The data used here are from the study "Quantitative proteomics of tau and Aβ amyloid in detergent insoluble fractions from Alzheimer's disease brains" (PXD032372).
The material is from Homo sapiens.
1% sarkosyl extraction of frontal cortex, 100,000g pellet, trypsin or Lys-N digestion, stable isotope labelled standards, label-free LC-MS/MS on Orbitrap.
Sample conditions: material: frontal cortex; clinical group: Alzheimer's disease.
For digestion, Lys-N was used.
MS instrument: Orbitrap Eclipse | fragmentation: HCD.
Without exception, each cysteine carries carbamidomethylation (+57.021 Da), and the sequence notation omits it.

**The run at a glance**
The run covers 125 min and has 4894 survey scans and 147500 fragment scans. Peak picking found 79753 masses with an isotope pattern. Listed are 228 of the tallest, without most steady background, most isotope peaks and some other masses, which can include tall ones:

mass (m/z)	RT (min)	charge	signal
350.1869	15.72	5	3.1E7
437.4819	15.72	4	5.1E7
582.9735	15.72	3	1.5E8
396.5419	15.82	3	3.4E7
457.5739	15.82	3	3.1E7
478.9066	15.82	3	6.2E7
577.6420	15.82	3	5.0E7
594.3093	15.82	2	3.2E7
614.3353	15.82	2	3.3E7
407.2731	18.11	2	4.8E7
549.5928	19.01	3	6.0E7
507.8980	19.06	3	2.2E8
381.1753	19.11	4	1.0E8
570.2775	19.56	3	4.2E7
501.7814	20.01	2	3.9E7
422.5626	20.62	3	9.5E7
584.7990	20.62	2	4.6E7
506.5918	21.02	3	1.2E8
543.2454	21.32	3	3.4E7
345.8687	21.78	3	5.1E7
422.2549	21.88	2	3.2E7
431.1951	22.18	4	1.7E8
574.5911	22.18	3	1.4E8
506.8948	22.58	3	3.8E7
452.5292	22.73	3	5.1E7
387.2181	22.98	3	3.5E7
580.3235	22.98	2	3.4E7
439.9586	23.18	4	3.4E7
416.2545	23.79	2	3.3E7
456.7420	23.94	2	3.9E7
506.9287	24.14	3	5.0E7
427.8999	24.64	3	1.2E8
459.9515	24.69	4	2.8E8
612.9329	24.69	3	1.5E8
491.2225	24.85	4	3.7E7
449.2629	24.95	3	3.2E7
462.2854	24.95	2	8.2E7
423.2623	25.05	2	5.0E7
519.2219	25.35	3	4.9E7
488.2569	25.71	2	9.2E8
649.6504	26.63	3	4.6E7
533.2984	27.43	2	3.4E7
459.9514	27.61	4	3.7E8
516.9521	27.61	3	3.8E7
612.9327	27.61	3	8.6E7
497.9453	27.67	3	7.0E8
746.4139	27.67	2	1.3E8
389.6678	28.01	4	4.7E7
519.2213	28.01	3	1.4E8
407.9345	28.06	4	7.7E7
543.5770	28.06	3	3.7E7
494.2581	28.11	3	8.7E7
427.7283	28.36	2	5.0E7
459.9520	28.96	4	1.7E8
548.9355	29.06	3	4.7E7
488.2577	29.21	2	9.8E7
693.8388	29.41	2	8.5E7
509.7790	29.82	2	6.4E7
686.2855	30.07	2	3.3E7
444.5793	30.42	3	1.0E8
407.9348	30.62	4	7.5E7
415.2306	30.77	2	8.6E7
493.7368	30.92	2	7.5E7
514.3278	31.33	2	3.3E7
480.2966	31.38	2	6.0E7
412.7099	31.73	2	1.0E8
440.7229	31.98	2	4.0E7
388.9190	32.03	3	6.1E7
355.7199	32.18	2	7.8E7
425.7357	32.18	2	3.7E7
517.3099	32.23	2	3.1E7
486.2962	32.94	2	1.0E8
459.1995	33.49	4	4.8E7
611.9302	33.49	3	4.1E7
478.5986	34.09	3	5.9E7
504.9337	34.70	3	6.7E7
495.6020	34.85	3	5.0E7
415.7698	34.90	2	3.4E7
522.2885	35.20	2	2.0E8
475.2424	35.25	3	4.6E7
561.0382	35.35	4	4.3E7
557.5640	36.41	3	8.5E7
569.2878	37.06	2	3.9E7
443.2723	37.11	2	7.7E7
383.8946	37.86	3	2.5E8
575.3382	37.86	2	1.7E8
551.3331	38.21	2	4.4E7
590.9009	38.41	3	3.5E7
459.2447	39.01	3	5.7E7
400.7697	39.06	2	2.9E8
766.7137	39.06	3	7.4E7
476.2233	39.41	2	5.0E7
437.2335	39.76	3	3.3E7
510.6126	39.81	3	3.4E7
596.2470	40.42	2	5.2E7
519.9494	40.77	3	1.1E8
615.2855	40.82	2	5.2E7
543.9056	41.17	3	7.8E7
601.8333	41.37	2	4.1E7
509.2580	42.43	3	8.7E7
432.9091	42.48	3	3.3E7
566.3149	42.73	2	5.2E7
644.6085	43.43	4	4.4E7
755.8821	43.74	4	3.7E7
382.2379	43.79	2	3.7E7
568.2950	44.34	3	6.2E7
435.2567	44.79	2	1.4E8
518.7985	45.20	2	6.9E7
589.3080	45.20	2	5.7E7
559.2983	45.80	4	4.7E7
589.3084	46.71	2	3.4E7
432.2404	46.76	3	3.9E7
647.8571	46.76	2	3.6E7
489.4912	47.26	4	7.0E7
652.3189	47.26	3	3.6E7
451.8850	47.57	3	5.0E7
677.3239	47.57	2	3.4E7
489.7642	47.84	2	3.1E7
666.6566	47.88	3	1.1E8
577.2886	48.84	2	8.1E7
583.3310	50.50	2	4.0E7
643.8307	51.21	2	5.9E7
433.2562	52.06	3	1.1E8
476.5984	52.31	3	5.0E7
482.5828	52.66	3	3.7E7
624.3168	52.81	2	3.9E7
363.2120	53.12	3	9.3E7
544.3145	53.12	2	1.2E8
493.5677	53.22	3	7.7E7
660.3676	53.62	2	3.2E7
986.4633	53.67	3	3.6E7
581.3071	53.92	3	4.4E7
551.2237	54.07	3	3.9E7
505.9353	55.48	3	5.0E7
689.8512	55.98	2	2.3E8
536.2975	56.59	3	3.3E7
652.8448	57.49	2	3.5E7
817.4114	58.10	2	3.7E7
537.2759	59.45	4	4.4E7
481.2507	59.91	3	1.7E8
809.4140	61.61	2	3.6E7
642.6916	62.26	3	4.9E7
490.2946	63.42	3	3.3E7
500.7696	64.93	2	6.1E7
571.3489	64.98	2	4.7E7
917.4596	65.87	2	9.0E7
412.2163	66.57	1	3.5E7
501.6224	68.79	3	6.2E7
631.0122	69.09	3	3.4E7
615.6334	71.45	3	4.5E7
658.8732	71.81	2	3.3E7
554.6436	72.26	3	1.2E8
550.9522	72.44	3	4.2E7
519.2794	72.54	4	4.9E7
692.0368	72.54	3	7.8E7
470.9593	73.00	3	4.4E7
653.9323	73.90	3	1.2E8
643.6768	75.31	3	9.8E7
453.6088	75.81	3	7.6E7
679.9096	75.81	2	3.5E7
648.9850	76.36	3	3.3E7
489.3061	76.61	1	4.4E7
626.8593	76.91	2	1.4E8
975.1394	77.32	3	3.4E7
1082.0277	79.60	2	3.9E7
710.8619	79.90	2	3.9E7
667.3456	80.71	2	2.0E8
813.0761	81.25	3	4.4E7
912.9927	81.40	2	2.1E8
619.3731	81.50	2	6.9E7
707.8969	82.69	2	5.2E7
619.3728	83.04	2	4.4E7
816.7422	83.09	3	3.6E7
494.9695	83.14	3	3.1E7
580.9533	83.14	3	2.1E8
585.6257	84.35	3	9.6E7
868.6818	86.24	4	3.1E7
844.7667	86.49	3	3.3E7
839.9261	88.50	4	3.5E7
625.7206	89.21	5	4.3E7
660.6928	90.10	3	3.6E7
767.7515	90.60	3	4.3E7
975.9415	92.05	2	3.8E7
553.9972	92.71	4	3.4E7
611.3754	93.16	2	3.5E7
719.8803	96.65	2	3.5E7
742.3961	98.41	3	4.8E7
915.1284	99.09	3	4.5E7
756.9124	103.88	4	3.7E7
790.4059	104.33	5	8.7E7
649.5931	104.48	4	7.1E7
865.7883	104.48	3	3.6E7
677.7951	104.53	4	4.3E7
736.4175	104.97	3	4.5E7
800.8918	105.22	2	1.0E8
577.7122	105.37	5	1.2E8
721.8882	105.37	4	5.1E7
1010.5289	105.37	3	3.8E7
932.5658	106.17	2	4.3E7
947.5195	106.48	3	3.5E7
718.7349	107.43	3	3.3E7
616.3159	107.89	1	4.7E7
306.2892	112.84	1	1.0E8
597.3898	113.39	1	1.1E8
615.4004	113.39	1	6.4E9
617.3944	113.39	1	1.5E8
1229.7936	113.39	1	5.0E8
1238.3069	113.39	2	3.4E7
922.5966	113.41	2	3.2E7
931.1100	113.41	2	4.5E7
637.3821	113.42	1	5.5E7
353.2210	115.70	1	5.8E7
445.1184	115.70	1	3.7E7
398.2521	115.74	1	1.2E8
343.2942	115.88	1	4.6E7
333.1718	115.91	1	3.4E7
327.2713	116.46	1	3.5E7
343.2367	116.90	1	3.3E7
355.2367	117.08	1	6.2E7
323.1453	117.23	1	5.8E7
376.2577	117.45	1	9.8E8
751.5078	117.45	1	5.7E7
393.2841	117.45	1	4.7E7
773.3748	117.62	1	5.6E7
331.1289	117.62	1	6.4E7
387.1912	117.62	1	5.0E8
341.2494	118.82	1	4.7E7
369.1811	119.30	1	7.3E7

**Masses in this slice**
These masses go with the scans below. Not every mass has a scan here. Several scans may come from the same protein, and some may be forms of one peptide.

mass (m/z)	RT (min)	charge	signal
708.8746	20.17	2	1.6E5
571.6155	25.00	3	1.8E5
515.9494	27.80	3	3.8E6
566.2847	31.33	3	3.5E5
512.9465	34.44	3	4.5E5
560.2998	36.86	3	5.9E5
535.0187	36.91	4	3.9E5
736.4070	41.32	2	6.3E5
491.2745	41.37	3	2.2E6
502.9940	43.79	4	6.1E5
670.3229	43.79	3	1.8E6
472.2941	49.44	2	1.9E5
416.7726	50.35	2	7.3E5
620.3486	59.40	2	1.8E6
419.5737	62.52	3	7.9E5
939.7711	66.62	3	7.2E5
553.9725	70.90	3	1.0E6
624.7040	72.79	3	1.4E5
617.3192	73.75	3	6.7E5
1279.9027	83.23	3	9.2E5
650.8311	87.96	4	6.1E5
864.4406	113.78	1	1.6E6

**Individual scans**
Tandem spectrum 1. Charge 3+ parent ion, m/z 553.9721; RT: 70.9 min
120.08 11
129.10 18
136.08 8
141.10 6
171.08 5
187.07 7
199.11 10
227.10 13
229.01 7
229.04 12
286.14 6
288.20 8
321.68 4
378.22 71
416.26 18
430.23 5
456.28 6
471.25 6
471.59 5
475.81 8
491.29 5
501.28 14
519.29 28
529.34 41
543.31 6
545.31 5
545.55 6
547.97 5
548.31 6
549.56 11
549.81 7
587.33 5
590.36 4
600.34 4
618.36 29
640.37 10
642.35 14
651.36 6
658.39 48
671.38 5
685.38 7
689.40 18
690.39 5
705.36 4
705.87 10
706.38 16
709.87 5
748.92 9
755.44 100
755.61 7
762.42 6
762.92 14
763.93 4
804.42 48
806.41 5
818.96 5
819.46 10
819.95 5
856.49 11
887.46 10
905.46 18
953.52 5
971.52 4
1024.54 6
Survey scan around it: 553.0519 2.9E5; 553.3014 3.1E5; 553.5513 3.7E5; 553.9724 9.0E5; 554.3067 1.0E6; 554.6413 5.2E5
Peak identities:
ion	m/z
y2 +RI	288.20
y3 +Q	416.26
y4 +L	529.34
y5 +E	658.39
y6 +P	755.44
y6++	378.22
y7 +T	856.49
y8 +D	971.52
b5	519.29
b6 +V	618.36
b7 +A	689.40
b8 +D	804.42
b9 +T	905.46
y5-H2O	640.37
y9-H2O	1024.54
b5-H2O	501.28
b7-H2O	671.38
b9-H2O	887.46
p-H2O+++	547.97
int AD	187.07
int TP	199.11
int PE	227.10
int VAD	286.14
imm(F)	120.08
p-H2O+++ 13C	548.31
Plausible peptides: {"KGFSVVADTPELQRI": "99%"}
Protein: LIM and SH3 domain protein 1 (LASP1, Q14847)

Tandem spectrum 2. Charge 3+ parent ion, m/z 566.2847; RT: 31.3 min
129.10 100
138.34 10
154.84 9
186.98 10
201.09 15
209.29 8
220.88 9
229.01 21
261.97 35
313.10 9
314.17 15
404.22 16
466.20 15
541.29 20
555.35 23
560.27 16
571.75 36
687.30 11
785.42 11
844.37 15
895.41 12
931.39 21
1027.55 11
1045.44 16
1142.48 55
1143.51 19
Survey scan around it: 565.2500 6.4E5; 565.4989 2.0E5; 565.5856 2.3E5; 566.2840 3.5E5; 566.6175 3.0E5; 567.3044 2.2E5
Peak identities:
ion	m/z
y3 +TQR	404.22
y4 +H	541.29
y7 +GMD	844.37
y8 +S	931.39
y8++	466.20
y9 +N	1045.44
y10 +P	1142.48
y10++	571.75
b5	555.35
p-H2O+++	560.27
int EA	201.09
int LEA	314.17
Plausible peptides: {"KLEAIPNSGMDHTQR": "90%"}
Protein: Choline transporter-like protein 1 (SLC44A1, Q8WWI5)

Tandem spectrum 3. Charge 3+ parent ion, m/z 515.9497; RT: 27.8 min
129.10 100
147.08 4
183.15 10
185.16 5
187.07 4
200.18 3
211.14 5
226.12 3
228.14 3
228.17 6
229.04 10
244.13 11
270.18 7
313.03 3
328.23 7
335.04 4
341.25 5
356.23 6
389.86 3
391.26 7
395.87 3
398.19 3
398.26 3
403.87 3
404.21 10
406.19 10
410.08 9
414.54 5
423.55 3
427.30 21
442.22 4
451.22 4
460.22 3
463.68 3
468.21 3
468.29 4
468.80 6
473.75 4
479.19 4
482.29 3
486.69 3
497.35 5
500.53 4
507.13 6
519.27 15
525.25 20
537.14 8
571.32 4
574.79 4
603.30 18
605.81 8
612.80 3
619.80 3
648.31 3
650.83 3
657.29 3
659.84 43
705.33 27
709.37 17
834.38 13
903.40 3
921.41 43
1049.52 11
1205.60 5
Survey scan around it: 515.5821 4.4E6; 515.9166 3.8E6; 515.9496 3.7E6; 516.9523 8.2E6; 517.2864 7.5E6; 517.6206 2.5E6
Peak identities:
ion	m/z
y3 +ARC	406.19
y4 +I	519.27
y5 +E	648.31
y6 +G	705.33
y7 +E	834.38
y8 +S	921.41
y9++ +K	525.25
y10++ +V	574.79
y11 +G	1205.60
y11++	603.30
y12++ +I	659.84
y13++ +V	709.37
b2 +KV	228.17
b3 +I	341.25
b5 +GV	497.35
y8-H2O	903.40
y12-H2O++	650.83
b2-NH3	211.14
a2	200.18
int EG	187.07
int VIG	270.18
Plausible peptides: {"KVIGVKSEGEIARC": "99%"}
Protein: Rab GDP dissociation inhibitor beta (GDI2, P50395)

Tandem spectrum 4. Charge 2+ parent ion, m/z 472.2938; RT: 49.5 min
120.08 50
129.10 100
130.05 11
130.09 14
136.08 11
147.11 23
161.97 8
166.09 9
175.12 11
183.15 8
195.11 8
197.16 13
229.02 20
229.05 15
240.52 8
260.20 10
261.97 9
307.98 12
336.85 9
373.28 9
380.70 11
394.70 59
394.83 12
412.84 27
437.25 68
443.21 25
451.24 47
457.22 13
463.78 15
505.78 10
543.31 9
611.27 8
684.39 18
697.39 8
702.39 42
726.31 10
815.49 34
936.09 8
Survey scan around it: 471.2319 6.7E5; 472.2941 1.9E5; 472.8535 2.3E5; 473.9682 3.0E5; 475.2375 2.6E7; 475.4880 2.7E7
Peak identities:
ion	m/z
y1 +K	147.11
y2 +L	260.20
y3 +I	373.28
y6 +VDD	702.39
y7 +L	815.49
b6	684.39
y1-H2O	129.10
y1-NH3	130.09
p-NH3++	463.78
int LVDD	443.21
Plausible peptides: {"KLVDDILK": "60%", "KDDLVLLK": "20%", "KILAEELK": "10%"}
Different peptides fit this precursor.
Protein: Ras-related protein Rab-12 (RAB12, Q6IQ22), if the peptide is right

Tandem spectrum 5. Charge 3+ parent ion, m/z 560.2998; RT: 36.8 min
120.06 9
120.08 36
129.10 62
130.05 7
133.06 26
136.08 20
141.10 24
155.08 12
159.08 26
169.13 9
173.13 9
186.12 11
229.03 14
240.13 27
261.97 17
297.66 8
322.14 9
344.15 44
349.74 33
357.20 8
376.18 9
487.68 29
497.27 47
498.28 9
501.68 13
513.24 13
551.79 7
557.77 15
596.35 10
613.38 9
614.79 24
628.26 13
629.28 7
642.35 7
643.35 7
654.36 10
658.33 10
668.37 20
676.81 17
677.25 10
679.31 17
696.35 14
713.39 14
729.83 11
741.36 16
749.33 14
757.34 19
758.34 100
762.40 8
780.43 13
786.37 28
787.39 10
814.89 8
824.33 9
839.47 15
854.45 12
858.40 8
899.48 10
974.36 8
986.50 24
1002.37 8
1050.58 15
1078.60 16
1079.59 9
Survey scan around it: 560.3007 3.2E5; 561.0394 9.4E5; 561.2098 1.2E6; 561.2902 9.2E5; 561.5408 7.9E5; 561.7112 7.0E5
Peak identities:
ion	m/z
y2 +GG	133.06
y5 +PGG	344.15
y8 +RSA	658.33
y9 +Q	786.37
y10 +I	899.48
y11 +S	986.50
b5	497.27
b6++ +P	297.66
b8 +VS	780.43
b13++	668.37
b2-H2O	240.13
b8-H2O	762.40
Plausible peptides: {"KEPAAPVSIQRSAPGGGG": "90%"}
Protein: LIM and SH3 domain protein 1 (LASP1, Q14847)

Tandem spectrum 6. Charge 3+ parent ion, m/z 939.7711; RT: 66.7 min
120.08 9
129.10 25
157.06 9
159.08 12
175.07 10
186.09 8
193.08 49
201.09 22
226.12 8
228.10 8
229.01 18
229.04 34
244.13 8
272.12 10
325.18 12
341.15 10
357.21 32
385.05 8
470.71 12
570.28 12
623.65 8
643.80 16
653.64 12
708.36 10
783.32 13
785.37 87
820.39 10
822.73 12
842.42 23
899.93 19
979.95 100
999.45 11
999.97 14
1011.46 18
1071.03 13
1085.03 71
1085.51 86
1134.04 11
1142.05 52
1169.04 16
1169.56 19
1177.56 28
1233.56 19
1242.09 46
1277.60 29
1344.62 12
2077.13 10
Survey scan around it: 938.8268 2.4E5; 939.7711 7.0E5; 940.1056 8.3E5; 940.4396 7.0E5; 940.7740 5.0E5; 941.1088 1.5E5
Peak identities:
ion	m/z
y2 +SS	193.08
b2 +KD	244.13
b3 +I	357.21
b8++	470.71
b9 +A	1011.46
b10++ +Q	570.28
b11++ +F	643.80
b14++ +QIR	842.42
b15++ +D	899.93
b16++ +C	979.95
b18++ +PL	1085.03
b19++ +N	1142.05
b20++ +A	1177.56
b21++ +E	1242.09
b22++ +A	1277.60
y2-H2O	175.07
b2-H2O	226.12
b20-NH3++	1169.04
b21-NH3++	1233.56
int AS	159.08
int EA	201.09
int AEA	272.12
int IPN	325.18
int PNE	341.15
imm(F)	120.08
Plausible peptides: {"KDIPNENEAQFQIRDCPLNAEAASS": "99%"}
Protein: AP-1 complex subunit beta-1 (AP1B1, Q10567)

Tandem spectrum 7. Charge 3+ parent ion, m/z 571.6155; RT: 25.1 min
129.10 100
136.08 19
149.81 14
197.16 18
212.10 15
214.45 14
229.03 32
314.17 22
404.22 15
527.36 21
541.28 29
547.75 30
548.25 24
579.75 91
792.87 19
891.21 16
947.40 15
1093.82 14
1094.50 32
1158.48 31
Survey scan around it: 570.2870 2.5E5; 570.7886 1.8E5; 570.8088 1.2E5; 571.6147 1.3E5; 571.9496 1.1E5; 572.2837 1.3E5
Against scan 2, this peptide measures about 15.99 Da heavier. The peaks in common include scan 2's y3 and y4. Moved by the same mass, divided by the ion's charge: scan 2's y8 to 947.40, y10 to 1158.48, y10++ to 579.75.
Peak identities:
ion	m/z
y3 +TQR	404.22
y4 +H	541.28
y8	947.40
y10 +PN	1158.48
y10++	579.75
y14++	792.87
int LEA	314.17
Plausible peptides: {"KLEAIPNSGM(ox)DHTQR": "90%"}
Protein: Choline transporter-like protein 1 (SLC44A1, Q8WWI5)

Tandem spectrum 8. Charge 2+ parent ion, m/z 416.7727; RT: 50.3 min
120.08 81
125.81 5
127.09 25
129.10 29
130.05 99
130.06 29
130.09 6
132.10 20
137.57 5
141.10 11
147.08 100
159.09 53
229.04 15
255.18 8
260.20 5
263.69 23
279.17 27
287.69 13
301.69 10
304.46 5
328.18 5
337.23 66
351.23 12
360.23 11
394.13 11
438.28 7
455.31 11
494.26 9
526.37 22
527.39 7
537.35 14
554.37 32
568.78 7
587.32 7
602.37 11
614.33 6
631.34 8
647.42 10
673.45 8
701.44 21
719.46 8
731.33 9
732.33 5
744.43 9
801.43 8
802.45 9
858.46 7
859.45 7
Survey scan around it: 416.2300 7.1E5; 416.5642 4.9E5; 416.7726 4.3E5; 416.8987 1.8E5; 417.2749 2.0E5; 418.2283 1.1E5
Peak identities: no ion series assigned
Plausible peptides: no confident match

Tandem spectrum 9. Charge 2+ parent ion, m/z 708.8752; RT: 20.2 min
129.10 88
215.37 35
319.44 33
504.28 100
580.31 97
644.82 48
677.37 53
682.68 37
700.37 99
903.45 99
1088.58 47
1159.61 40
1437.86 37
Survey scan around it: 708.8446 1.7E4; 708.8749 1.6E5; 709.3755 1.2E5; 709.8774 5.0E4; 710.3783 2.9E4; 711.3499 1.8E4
Peak identities:
ion	m/z
y4	504.28
y9	903.45
y11 +GK	1088.58
y12 +A	1159.61
y12++	580.31
y13++ +E	644.82
p-NH3++	700.37
Plausible peptides: {"KEAGKGGVADSREL": "90%"}
Protein: Choline transporter-like protein 1 (SLC44A1, Q8WWI5)

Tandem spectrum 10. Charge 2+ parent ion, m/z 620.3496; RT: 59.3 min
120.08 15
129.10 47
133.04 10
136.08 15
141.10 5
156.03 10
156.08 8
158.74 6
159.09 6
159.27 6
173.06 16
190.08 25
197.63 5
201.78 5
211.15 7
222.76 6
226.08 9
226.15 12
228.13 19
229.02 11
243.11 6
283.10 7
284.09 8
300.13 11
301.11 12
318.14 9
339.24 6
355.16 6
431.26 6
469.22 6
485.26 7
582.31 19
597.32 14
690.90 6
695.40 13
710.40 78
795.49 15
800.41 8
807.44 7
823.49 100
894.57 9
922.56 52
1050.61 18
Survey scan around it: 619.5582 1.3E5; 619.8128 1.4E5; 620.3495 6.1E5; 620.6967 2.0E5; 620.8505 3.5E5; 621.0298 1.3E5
Peak identities:
ion	m/z
y2 +NG	190.08
y3 +Q	318.14
b2 +KP	226.15
b3 +I	339.24
b5 +EE	597.32
b6 +I	710.40
b7 +I	823.49
b8 +V	922.56
b9 +Q	1050.61
y2-NH3	173.06
y3-H2O	300.13
y3-NH3	301.11
a7	795.49
int VQ	228.13
int QN	243.11
int PIEE	469.22
int IEEI	485.26
int PIEEI	582.31
int PIEEII	695.40
Plausible peptides: {"KPIEEIIVQNG": "99%"}
Protein: Rab GDP dissociation inhibitor beta (GDI2, P50395)

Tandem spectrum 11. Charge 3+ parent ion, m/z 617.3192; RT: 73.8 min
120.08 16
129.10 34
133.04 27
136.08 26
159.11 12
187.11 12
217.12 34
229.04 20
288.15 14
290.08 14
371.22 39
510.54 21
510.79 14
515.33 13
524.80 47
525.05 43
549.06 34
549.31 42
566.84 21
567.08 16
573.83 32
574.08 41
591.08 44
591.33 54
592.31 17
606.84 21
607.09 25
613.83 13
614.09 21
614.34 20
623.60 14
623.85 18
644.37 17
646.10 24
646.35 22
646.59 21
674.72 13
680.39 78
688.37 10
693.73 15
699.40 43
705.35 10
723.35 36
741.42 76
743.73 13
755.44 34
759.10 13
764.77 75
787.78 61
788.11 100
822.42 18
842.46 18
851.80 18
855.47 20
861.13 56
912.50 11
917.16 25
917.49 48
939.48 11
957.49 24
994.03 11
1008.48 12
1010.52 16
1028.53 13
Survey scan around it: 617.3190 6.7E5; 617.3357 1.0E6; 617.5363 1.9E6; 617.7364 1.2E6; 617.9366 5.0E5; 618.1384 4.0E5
Peak identities:
ion	m/z
y4	515.33
y5 +E	644.37
y6 +P	741.42
y6++	371.22
y7 +T	842.46
y8 +D	957.49
y9 +A	1028.53
b5	592.31
b6 +M	723.35
b7 +V	822.42
b9 +AD	1008.48
y8-H2O	939.48
y9-H2O	1010.52
b2-H2O++	120.08
b6-H2O	705.35
Plausible peptides: {"KQSFTMVADTPENLRL": "99%"}
Protein: LIM and SH3 domain protein 1 (LASP1, Q14847)

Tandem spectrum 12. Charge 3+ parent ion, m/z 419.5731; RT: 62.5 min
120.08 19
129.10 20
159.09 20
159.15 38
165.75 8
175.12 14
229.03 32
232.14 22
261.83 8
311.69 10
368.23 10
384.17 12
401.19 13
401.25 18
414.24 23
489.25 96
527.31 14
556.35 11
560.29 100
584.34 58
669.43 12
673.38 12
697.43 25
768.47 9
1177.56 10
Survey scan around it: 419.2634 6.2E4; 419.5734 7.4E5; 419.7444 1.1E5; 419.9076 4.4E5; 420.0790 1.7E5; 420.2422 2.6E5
Peak identities:
ion	m/z
y1 +R	175.12
y2 +G	232.14
y4 +AW	489.25
y5 +A	560.29
y6 +L	673.38
b4	414.24
b5 +I	527.31
b6 +G	584.34
b7 +L	697.43
b8 +A	768.47
y3-NH3	401.19
a6	556.35
a7	669.43
imm(W)	159.09
Plausible peptides: {"KVADIGLAAWGR": "99%"}
Protein: Adenosylhomocysteinase (AHCY, P23526)

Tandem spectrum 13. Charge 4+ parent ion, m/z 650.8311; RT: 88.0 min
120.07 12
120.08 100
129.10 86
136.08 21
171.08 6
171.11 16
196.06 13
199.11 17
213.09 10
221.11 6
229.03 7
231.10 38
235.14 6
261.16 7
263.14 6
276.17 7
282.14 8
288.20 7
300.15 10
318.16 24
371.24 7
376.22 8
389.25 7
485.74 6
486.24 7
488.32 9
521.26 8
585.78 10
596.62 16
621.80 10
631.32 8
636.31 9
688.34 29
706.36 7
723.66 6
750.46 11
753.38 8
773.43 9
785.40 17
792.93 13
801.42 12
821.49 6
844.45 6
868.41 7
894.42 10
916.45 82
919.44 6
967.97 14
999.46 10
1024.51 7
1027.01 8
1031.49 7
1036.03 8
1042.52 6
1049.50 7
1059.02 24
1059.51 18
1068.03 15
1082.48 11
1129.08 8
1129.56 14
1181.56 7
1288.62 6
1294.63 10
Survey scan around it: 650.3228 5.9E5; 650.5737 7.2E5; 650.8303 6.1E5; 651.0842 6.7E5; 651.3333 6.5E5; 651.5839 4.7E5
Peak identities:
ion	m/z
y2 +DP	231.10
b2 +KF	276.17
b3 +L	389.25
b4 +V	488.32
b6 +YV	750.46
b7 +A	821.49
b13++	785.40
b17++	1036.03
b19++ +EG	1129.08
y2-H2O	213.09
y8-H2O	916.45
b3-H2O	371.24
b17-H2O++	1027.01
int EGI-H2O	282.14
int EGI	300.15
int LVY	376.22
int PRTFE	631.32
int PRTFEG	688.34
imm(F)	120.08
imm(Y)	136.08
Plausible peptides: {"KFLVYVANFDEKDPRTFEGIDP": "90%"}
Protein: Rab GDP dissociation inhibitor beta (GDI2, P50395)

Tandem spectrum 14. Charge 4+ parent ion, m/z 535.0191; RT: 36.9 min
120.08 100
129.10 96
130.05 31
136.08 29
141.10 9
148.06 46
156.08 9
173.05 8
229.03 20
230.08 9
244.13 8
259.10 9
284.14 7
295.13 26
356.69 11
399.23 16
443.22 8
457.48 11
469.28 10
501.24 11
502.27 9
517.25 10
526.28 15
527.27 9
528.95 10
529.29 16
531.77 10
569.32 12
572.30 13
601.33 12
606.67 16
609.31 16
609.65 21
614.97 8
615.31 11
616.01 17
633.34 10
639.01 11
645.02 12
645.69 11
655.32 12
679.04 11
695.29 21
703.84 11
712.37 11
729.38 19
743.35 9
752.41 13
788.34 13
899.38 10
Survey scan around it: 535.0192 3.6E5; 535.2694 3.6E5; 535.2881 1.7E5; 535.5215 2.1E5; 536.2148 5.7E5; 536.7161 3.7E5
Peak identities:
ion	m/z
y1 +E	148.06
y2 +F	295.13
b2++ +KK	129.10
b5 +TQD	601.33
b6 +Q	729.38
b13+++	528.95
y1-H2O	130.05
b4-NH3	469.28
b6-NH3++	356.69
int QISN	443.22
imm(F)	120.08
imm(Y)	136.08
b13+++ 13C	529.29
Plausible peptides: {"KKTQDQISNIKYHEEFE": "90%"}
Protein: LIM and SH3 domain protein 1 (LASP1, Q14847)

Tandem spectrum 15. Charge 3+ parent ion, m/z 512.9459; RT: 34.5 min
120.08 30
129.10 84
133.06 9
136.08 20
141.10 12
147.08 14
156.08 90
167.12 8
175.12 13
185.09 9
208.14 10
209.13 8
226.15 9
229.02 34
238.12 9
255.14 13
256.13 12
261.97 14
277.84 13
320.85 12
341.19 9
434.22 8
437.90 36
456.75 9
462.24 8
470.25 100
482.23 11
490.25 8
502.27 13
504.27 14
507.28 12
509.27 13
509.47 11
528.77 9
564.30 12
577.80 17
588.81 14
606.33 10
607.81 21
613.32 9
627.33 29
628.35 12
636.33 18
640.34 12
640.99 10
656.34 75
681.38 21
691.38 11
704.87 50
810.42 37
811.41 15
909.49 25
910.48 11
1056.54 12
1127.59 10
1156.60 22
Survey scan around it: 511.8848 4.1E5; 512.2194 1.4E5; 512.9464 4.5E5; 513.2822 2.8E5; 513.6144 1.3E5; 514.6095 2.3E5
Peak identities:
ion	m/z
y1 +H	156.08
y2 +V	255.14
y7	681.38
y7++	341.19
y8 +E	810.42
y9 +V	909.49
y10 +F	1056.54
y10++	528.77
y11 +A	1127.59
y11++	564.30
y12++ +S	607.81
y13++ +P	656.34
y13+++	437.90
y14++ +P	704.87
y14+++	470.25
b2 +KP	226.15
b6	628.35
b14++	691.38
b2-H2O	208.14
b2-NH3	209.13
p-NH3+++	507.28
int PS	185.09
int PSA-H2O	238.12
int PSA	256.13
imm(F)	120.08
Plausible peptides: {"KPPSAFVEGGRGVVH": "99%"}
Protein: AP-1 complex subunit beta-1 (AP1B1, Q10567)

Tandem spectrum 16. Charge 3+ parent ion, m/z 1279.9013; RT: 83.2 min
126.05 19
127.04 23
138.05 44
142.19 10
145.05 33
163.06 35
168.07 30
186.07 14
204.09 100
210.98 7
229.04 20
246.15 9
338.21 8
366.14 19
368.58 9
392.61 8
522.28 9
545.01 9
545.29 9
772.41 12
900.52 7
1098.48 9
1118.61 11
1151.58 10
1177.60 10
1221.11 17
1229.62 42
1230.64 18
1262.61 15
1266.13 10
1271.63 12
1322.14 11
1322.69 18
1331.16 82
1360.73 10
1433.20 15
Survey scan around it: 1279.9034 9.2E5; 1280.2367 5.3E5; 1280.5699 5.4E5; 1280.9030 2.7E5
Peak identities:
ion	m/z
y2 +NL	246.15
y10	1098.48
b5	545.29
b7 +VQ	772.41
b8 +K	900.52
b10 +FA	1118.61
b12 +EI	1360.73
b11-NH3	1230.64
HexNAc fragment oxonium	138.05
HexNAc-2H2O oxonium	168.07
HexNAc-H2O oxonium	186.07
HexNAc oxonium	204.09
HexHexNAc oxonium	366.14
Y0++	1229.62
Y1++	1331.16
Plausible peptides: {"KTLSDVQKFAEIN(HexNAc2Hex6)GSALCSYNL as its M+1 isotope": "90%"}
Protein: Choline transporter-like protein 1 (SLC44A1, Q8WWI5)

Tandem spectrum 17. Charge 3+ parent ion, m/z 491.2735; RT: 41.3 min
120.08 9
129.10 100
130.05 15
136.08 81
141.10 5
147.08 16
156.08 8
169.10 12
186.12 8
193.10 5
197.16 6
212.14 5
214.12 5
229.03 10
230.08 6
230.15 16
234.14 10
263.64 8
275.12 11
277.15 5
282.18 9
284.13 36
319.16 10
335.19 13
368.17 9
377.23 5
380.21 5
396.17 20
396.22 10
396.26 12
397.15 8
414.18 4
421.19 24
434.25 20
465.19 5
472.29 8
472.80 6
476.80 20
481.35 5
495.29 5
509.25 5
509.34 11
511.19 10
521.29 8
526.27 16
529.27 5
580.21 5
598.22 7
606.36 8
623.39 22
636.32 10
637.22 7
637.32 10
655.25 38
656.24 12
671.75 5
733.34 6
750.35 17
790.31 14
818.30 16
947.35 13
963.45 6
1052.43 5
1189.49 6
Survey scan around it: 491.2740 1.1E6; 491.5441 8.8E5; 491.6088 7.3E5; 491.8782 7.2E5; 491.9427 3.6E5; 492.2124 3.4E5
Peak identities:
ion	m/z
y2 +KS	234.14
y3 +T	335.19
y5 +SV	521.29
y6 +D	636.32
b4	396.26
b5 +I	509.34
b6 +N	623.39
y7-NH3	733.34
b6-NH3	606.36
a5	481.35
Plausible peptides: {"KVPAINVNDSVTKS": "90%"}
Protein: Adenosylhomocysteinase (AHCY, P23526)

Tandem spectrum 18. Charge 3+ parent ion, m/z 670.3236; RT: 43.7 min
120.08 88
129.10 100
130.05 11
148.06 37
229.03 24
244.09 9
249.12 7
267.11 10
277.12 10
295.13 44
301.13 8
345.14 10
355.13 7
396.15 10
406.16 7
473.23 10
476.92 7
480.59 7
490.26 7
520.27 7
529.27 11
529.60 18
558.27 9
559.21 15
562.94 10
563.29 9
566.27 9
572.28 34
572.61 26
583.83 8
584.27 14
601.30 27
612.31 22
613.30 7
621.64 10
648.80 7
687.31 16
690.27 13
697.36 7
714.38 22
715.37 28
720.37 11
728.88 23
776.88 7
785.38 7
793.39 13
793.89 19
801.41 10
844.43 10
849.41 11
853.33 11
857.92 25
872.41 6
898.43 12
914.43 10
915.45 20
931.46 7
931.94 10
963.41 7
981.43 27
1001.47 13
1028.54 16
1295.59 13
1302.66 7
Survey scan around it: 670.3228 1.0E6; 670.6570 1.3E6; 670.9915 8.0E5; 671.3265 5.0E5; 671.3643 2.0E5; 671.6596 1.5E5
Relative to scan 14, this peptide measures about 128.10 Da lighter. The peaks in common include scan 14's y1 and y2. Shifted by that mass: scan 14's b5 to 473.23 (b4 here).
Peak identities:
ion	m/z
y1 +E	148.06
y2 +F	295.13
y5 +HEE	690.27
y6 +Y	853.33
y7 +K	981.43
y10 +SNI	1295.59
b4	473.23
b5 +Q	601.30
b6 +I	714.38
b7 +S	801.41
b8 +N	915.45
b9 +I	1028.54
b12++ +KYH	728.88
b13++ +E	793.39
b14++ +E	857.92
b15++ +F	931.46
y1-H2O	130.05
y2-H2O	277.12
y3-H2O	406.16
b5-NH3	584.27
b8-NH3	898.43
b11-NH3	1302.66
b12-NH3++	720.37
b14-NH3++	849.41
int QD	244.09
int HE	267.11
int YH	301.13
int TQD	345.14
int HEE	396.15
int KYHE	558.27
int YHEE	559.21
imm(F)	120.08
b13++ 13C	793.89
Plausible peptides: {"KTQDQISNIKYHEEFE": "99%"}
Protein: LIM and SH3 domain protein 1 (LASP1, Q14847)

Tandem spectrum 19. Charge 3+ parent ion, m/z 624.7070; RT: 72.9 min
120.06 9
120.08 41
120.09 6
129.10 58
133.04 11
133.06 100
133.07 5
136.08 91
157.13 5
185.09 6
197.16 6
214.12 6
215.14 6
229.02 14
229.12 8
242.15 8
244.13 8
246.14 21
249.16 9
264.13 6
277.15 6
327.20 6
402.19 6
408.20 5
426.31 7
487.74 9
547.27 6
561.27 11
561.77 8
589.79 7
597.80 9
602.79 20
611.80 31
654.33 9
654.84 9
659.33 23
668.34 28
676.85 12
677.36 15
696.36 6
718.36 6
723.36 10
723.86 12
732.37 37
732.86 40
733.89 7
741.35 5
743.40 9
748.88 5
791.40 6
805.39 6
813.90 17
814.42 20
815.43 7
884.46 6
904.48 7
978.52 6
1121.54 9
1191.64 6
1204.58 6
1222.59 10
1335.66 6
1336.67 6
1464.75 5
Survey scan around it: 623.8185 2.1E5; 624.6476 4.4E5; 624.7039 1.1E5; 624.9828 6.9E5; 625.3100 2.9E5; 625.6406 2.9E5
Peak identities:
ion	m/z
y3 +PGA	244.13
y9	978.52
y12 +GGV	1191.64
Plausible peptides: {"KLAAAILGGVDQIHIKPGA": "60%", "other": "40%"}
Protein: rRNA 2'-O-methyltransferase fibrillarin (FBL, P22087), if the peptide is right

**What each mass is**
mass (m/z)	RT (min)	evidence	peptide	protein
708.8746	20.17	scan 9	KEAGKGGVADSREL	SLC44A1
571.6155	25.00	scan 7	KLEAIPNSGM(ox)DHTQR	SLC44A1
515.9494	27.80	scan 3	KVIGVKSEGEIARC	GDI2
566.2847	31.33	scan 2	KLEAIPNSGMDHTQR	SLC44A1
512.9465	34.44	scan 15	KPPSAFVEGGRGVVH	AP1B1
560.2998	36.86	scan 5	KEPAAPVSIQRSAPGGGG	LASP1
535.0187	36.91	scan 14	KKTQDQISNIKYHEEFE	LASP1
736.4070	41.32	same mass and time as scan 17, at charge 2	KVPAINVNDSVTKS	AHCY
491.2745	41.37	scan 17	KVPAINVNDSVTKS	AHCY
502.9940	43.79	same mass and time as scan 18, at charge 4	KTQDQISNIKYHEEFE	LASP1
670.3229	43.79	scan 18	KTQDQISNIKYHEEFE	LASP1
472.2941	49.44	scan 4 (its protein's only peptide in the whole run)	KLVDDILK (uncertain)	RAB12, if the peptide is right (rests on one peptide)
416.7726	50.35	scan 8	unknown	-
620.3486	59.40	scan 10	KPIEEIIVQNG	GDI2
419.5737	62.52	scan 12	KVADIGLAAWGR	AHCY
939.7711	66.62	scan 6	KDIPNENEAQFQIRDCPLNAEAASS	AP1B1
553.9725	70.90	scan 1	KGFSVVADTPELQRI	LASP1
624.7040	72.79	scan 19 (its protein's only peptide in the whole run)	KLAAAILGGVDQIHIKPGA (uncertain)	FBL, if the peptide is right (rests on one peptide)
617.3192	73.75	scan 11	KQSFTMVADTPENLRL	LASP1
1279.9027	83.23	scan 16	KTLSDVQKFAEIN(HexNAc2Hex6)GSALCSYNL as its M+1 isotope	SLC44A1
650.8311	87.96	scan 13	KFLVYVANFDEKDPRTFEGIDP	GDI2
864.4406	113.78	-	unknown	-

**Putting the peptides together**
- Scans 1, 5, 11, 14 and 18: 5 peptides of LIM and SH3 domain protein 1 (LASP1, Q14847). These scans cover residues 59-74, 96-127 and 187-204 of its 261 residues.
- Scans 2, 7, 9 and 16: 3 peptides of Choline transporter-like protein 1 (SLC44A1, Q8WWI5). These scans cover residues 75-89, 123-144 and 634-647 of its 657 residues.
- Scans 3, 10 and 13: 3 peptides of Rab GDP dissociation inhibitor beta (GDI2, P50395). These scans cover residues 142-163 and 253-277 of its 445 residues.
- Scans 6 and 15: 2 peptides of AP-1 complex subunit beta-1 (AP1B1, Q10567). These scans cover residues 576-590 and 851-875 of its 949 residues.
- Scans 12 and 17: 2 peptides of Adenosylhomocysteinase (AHCY, P23526). These scans cover residues 8-19 and 174-187 of its 432 residues.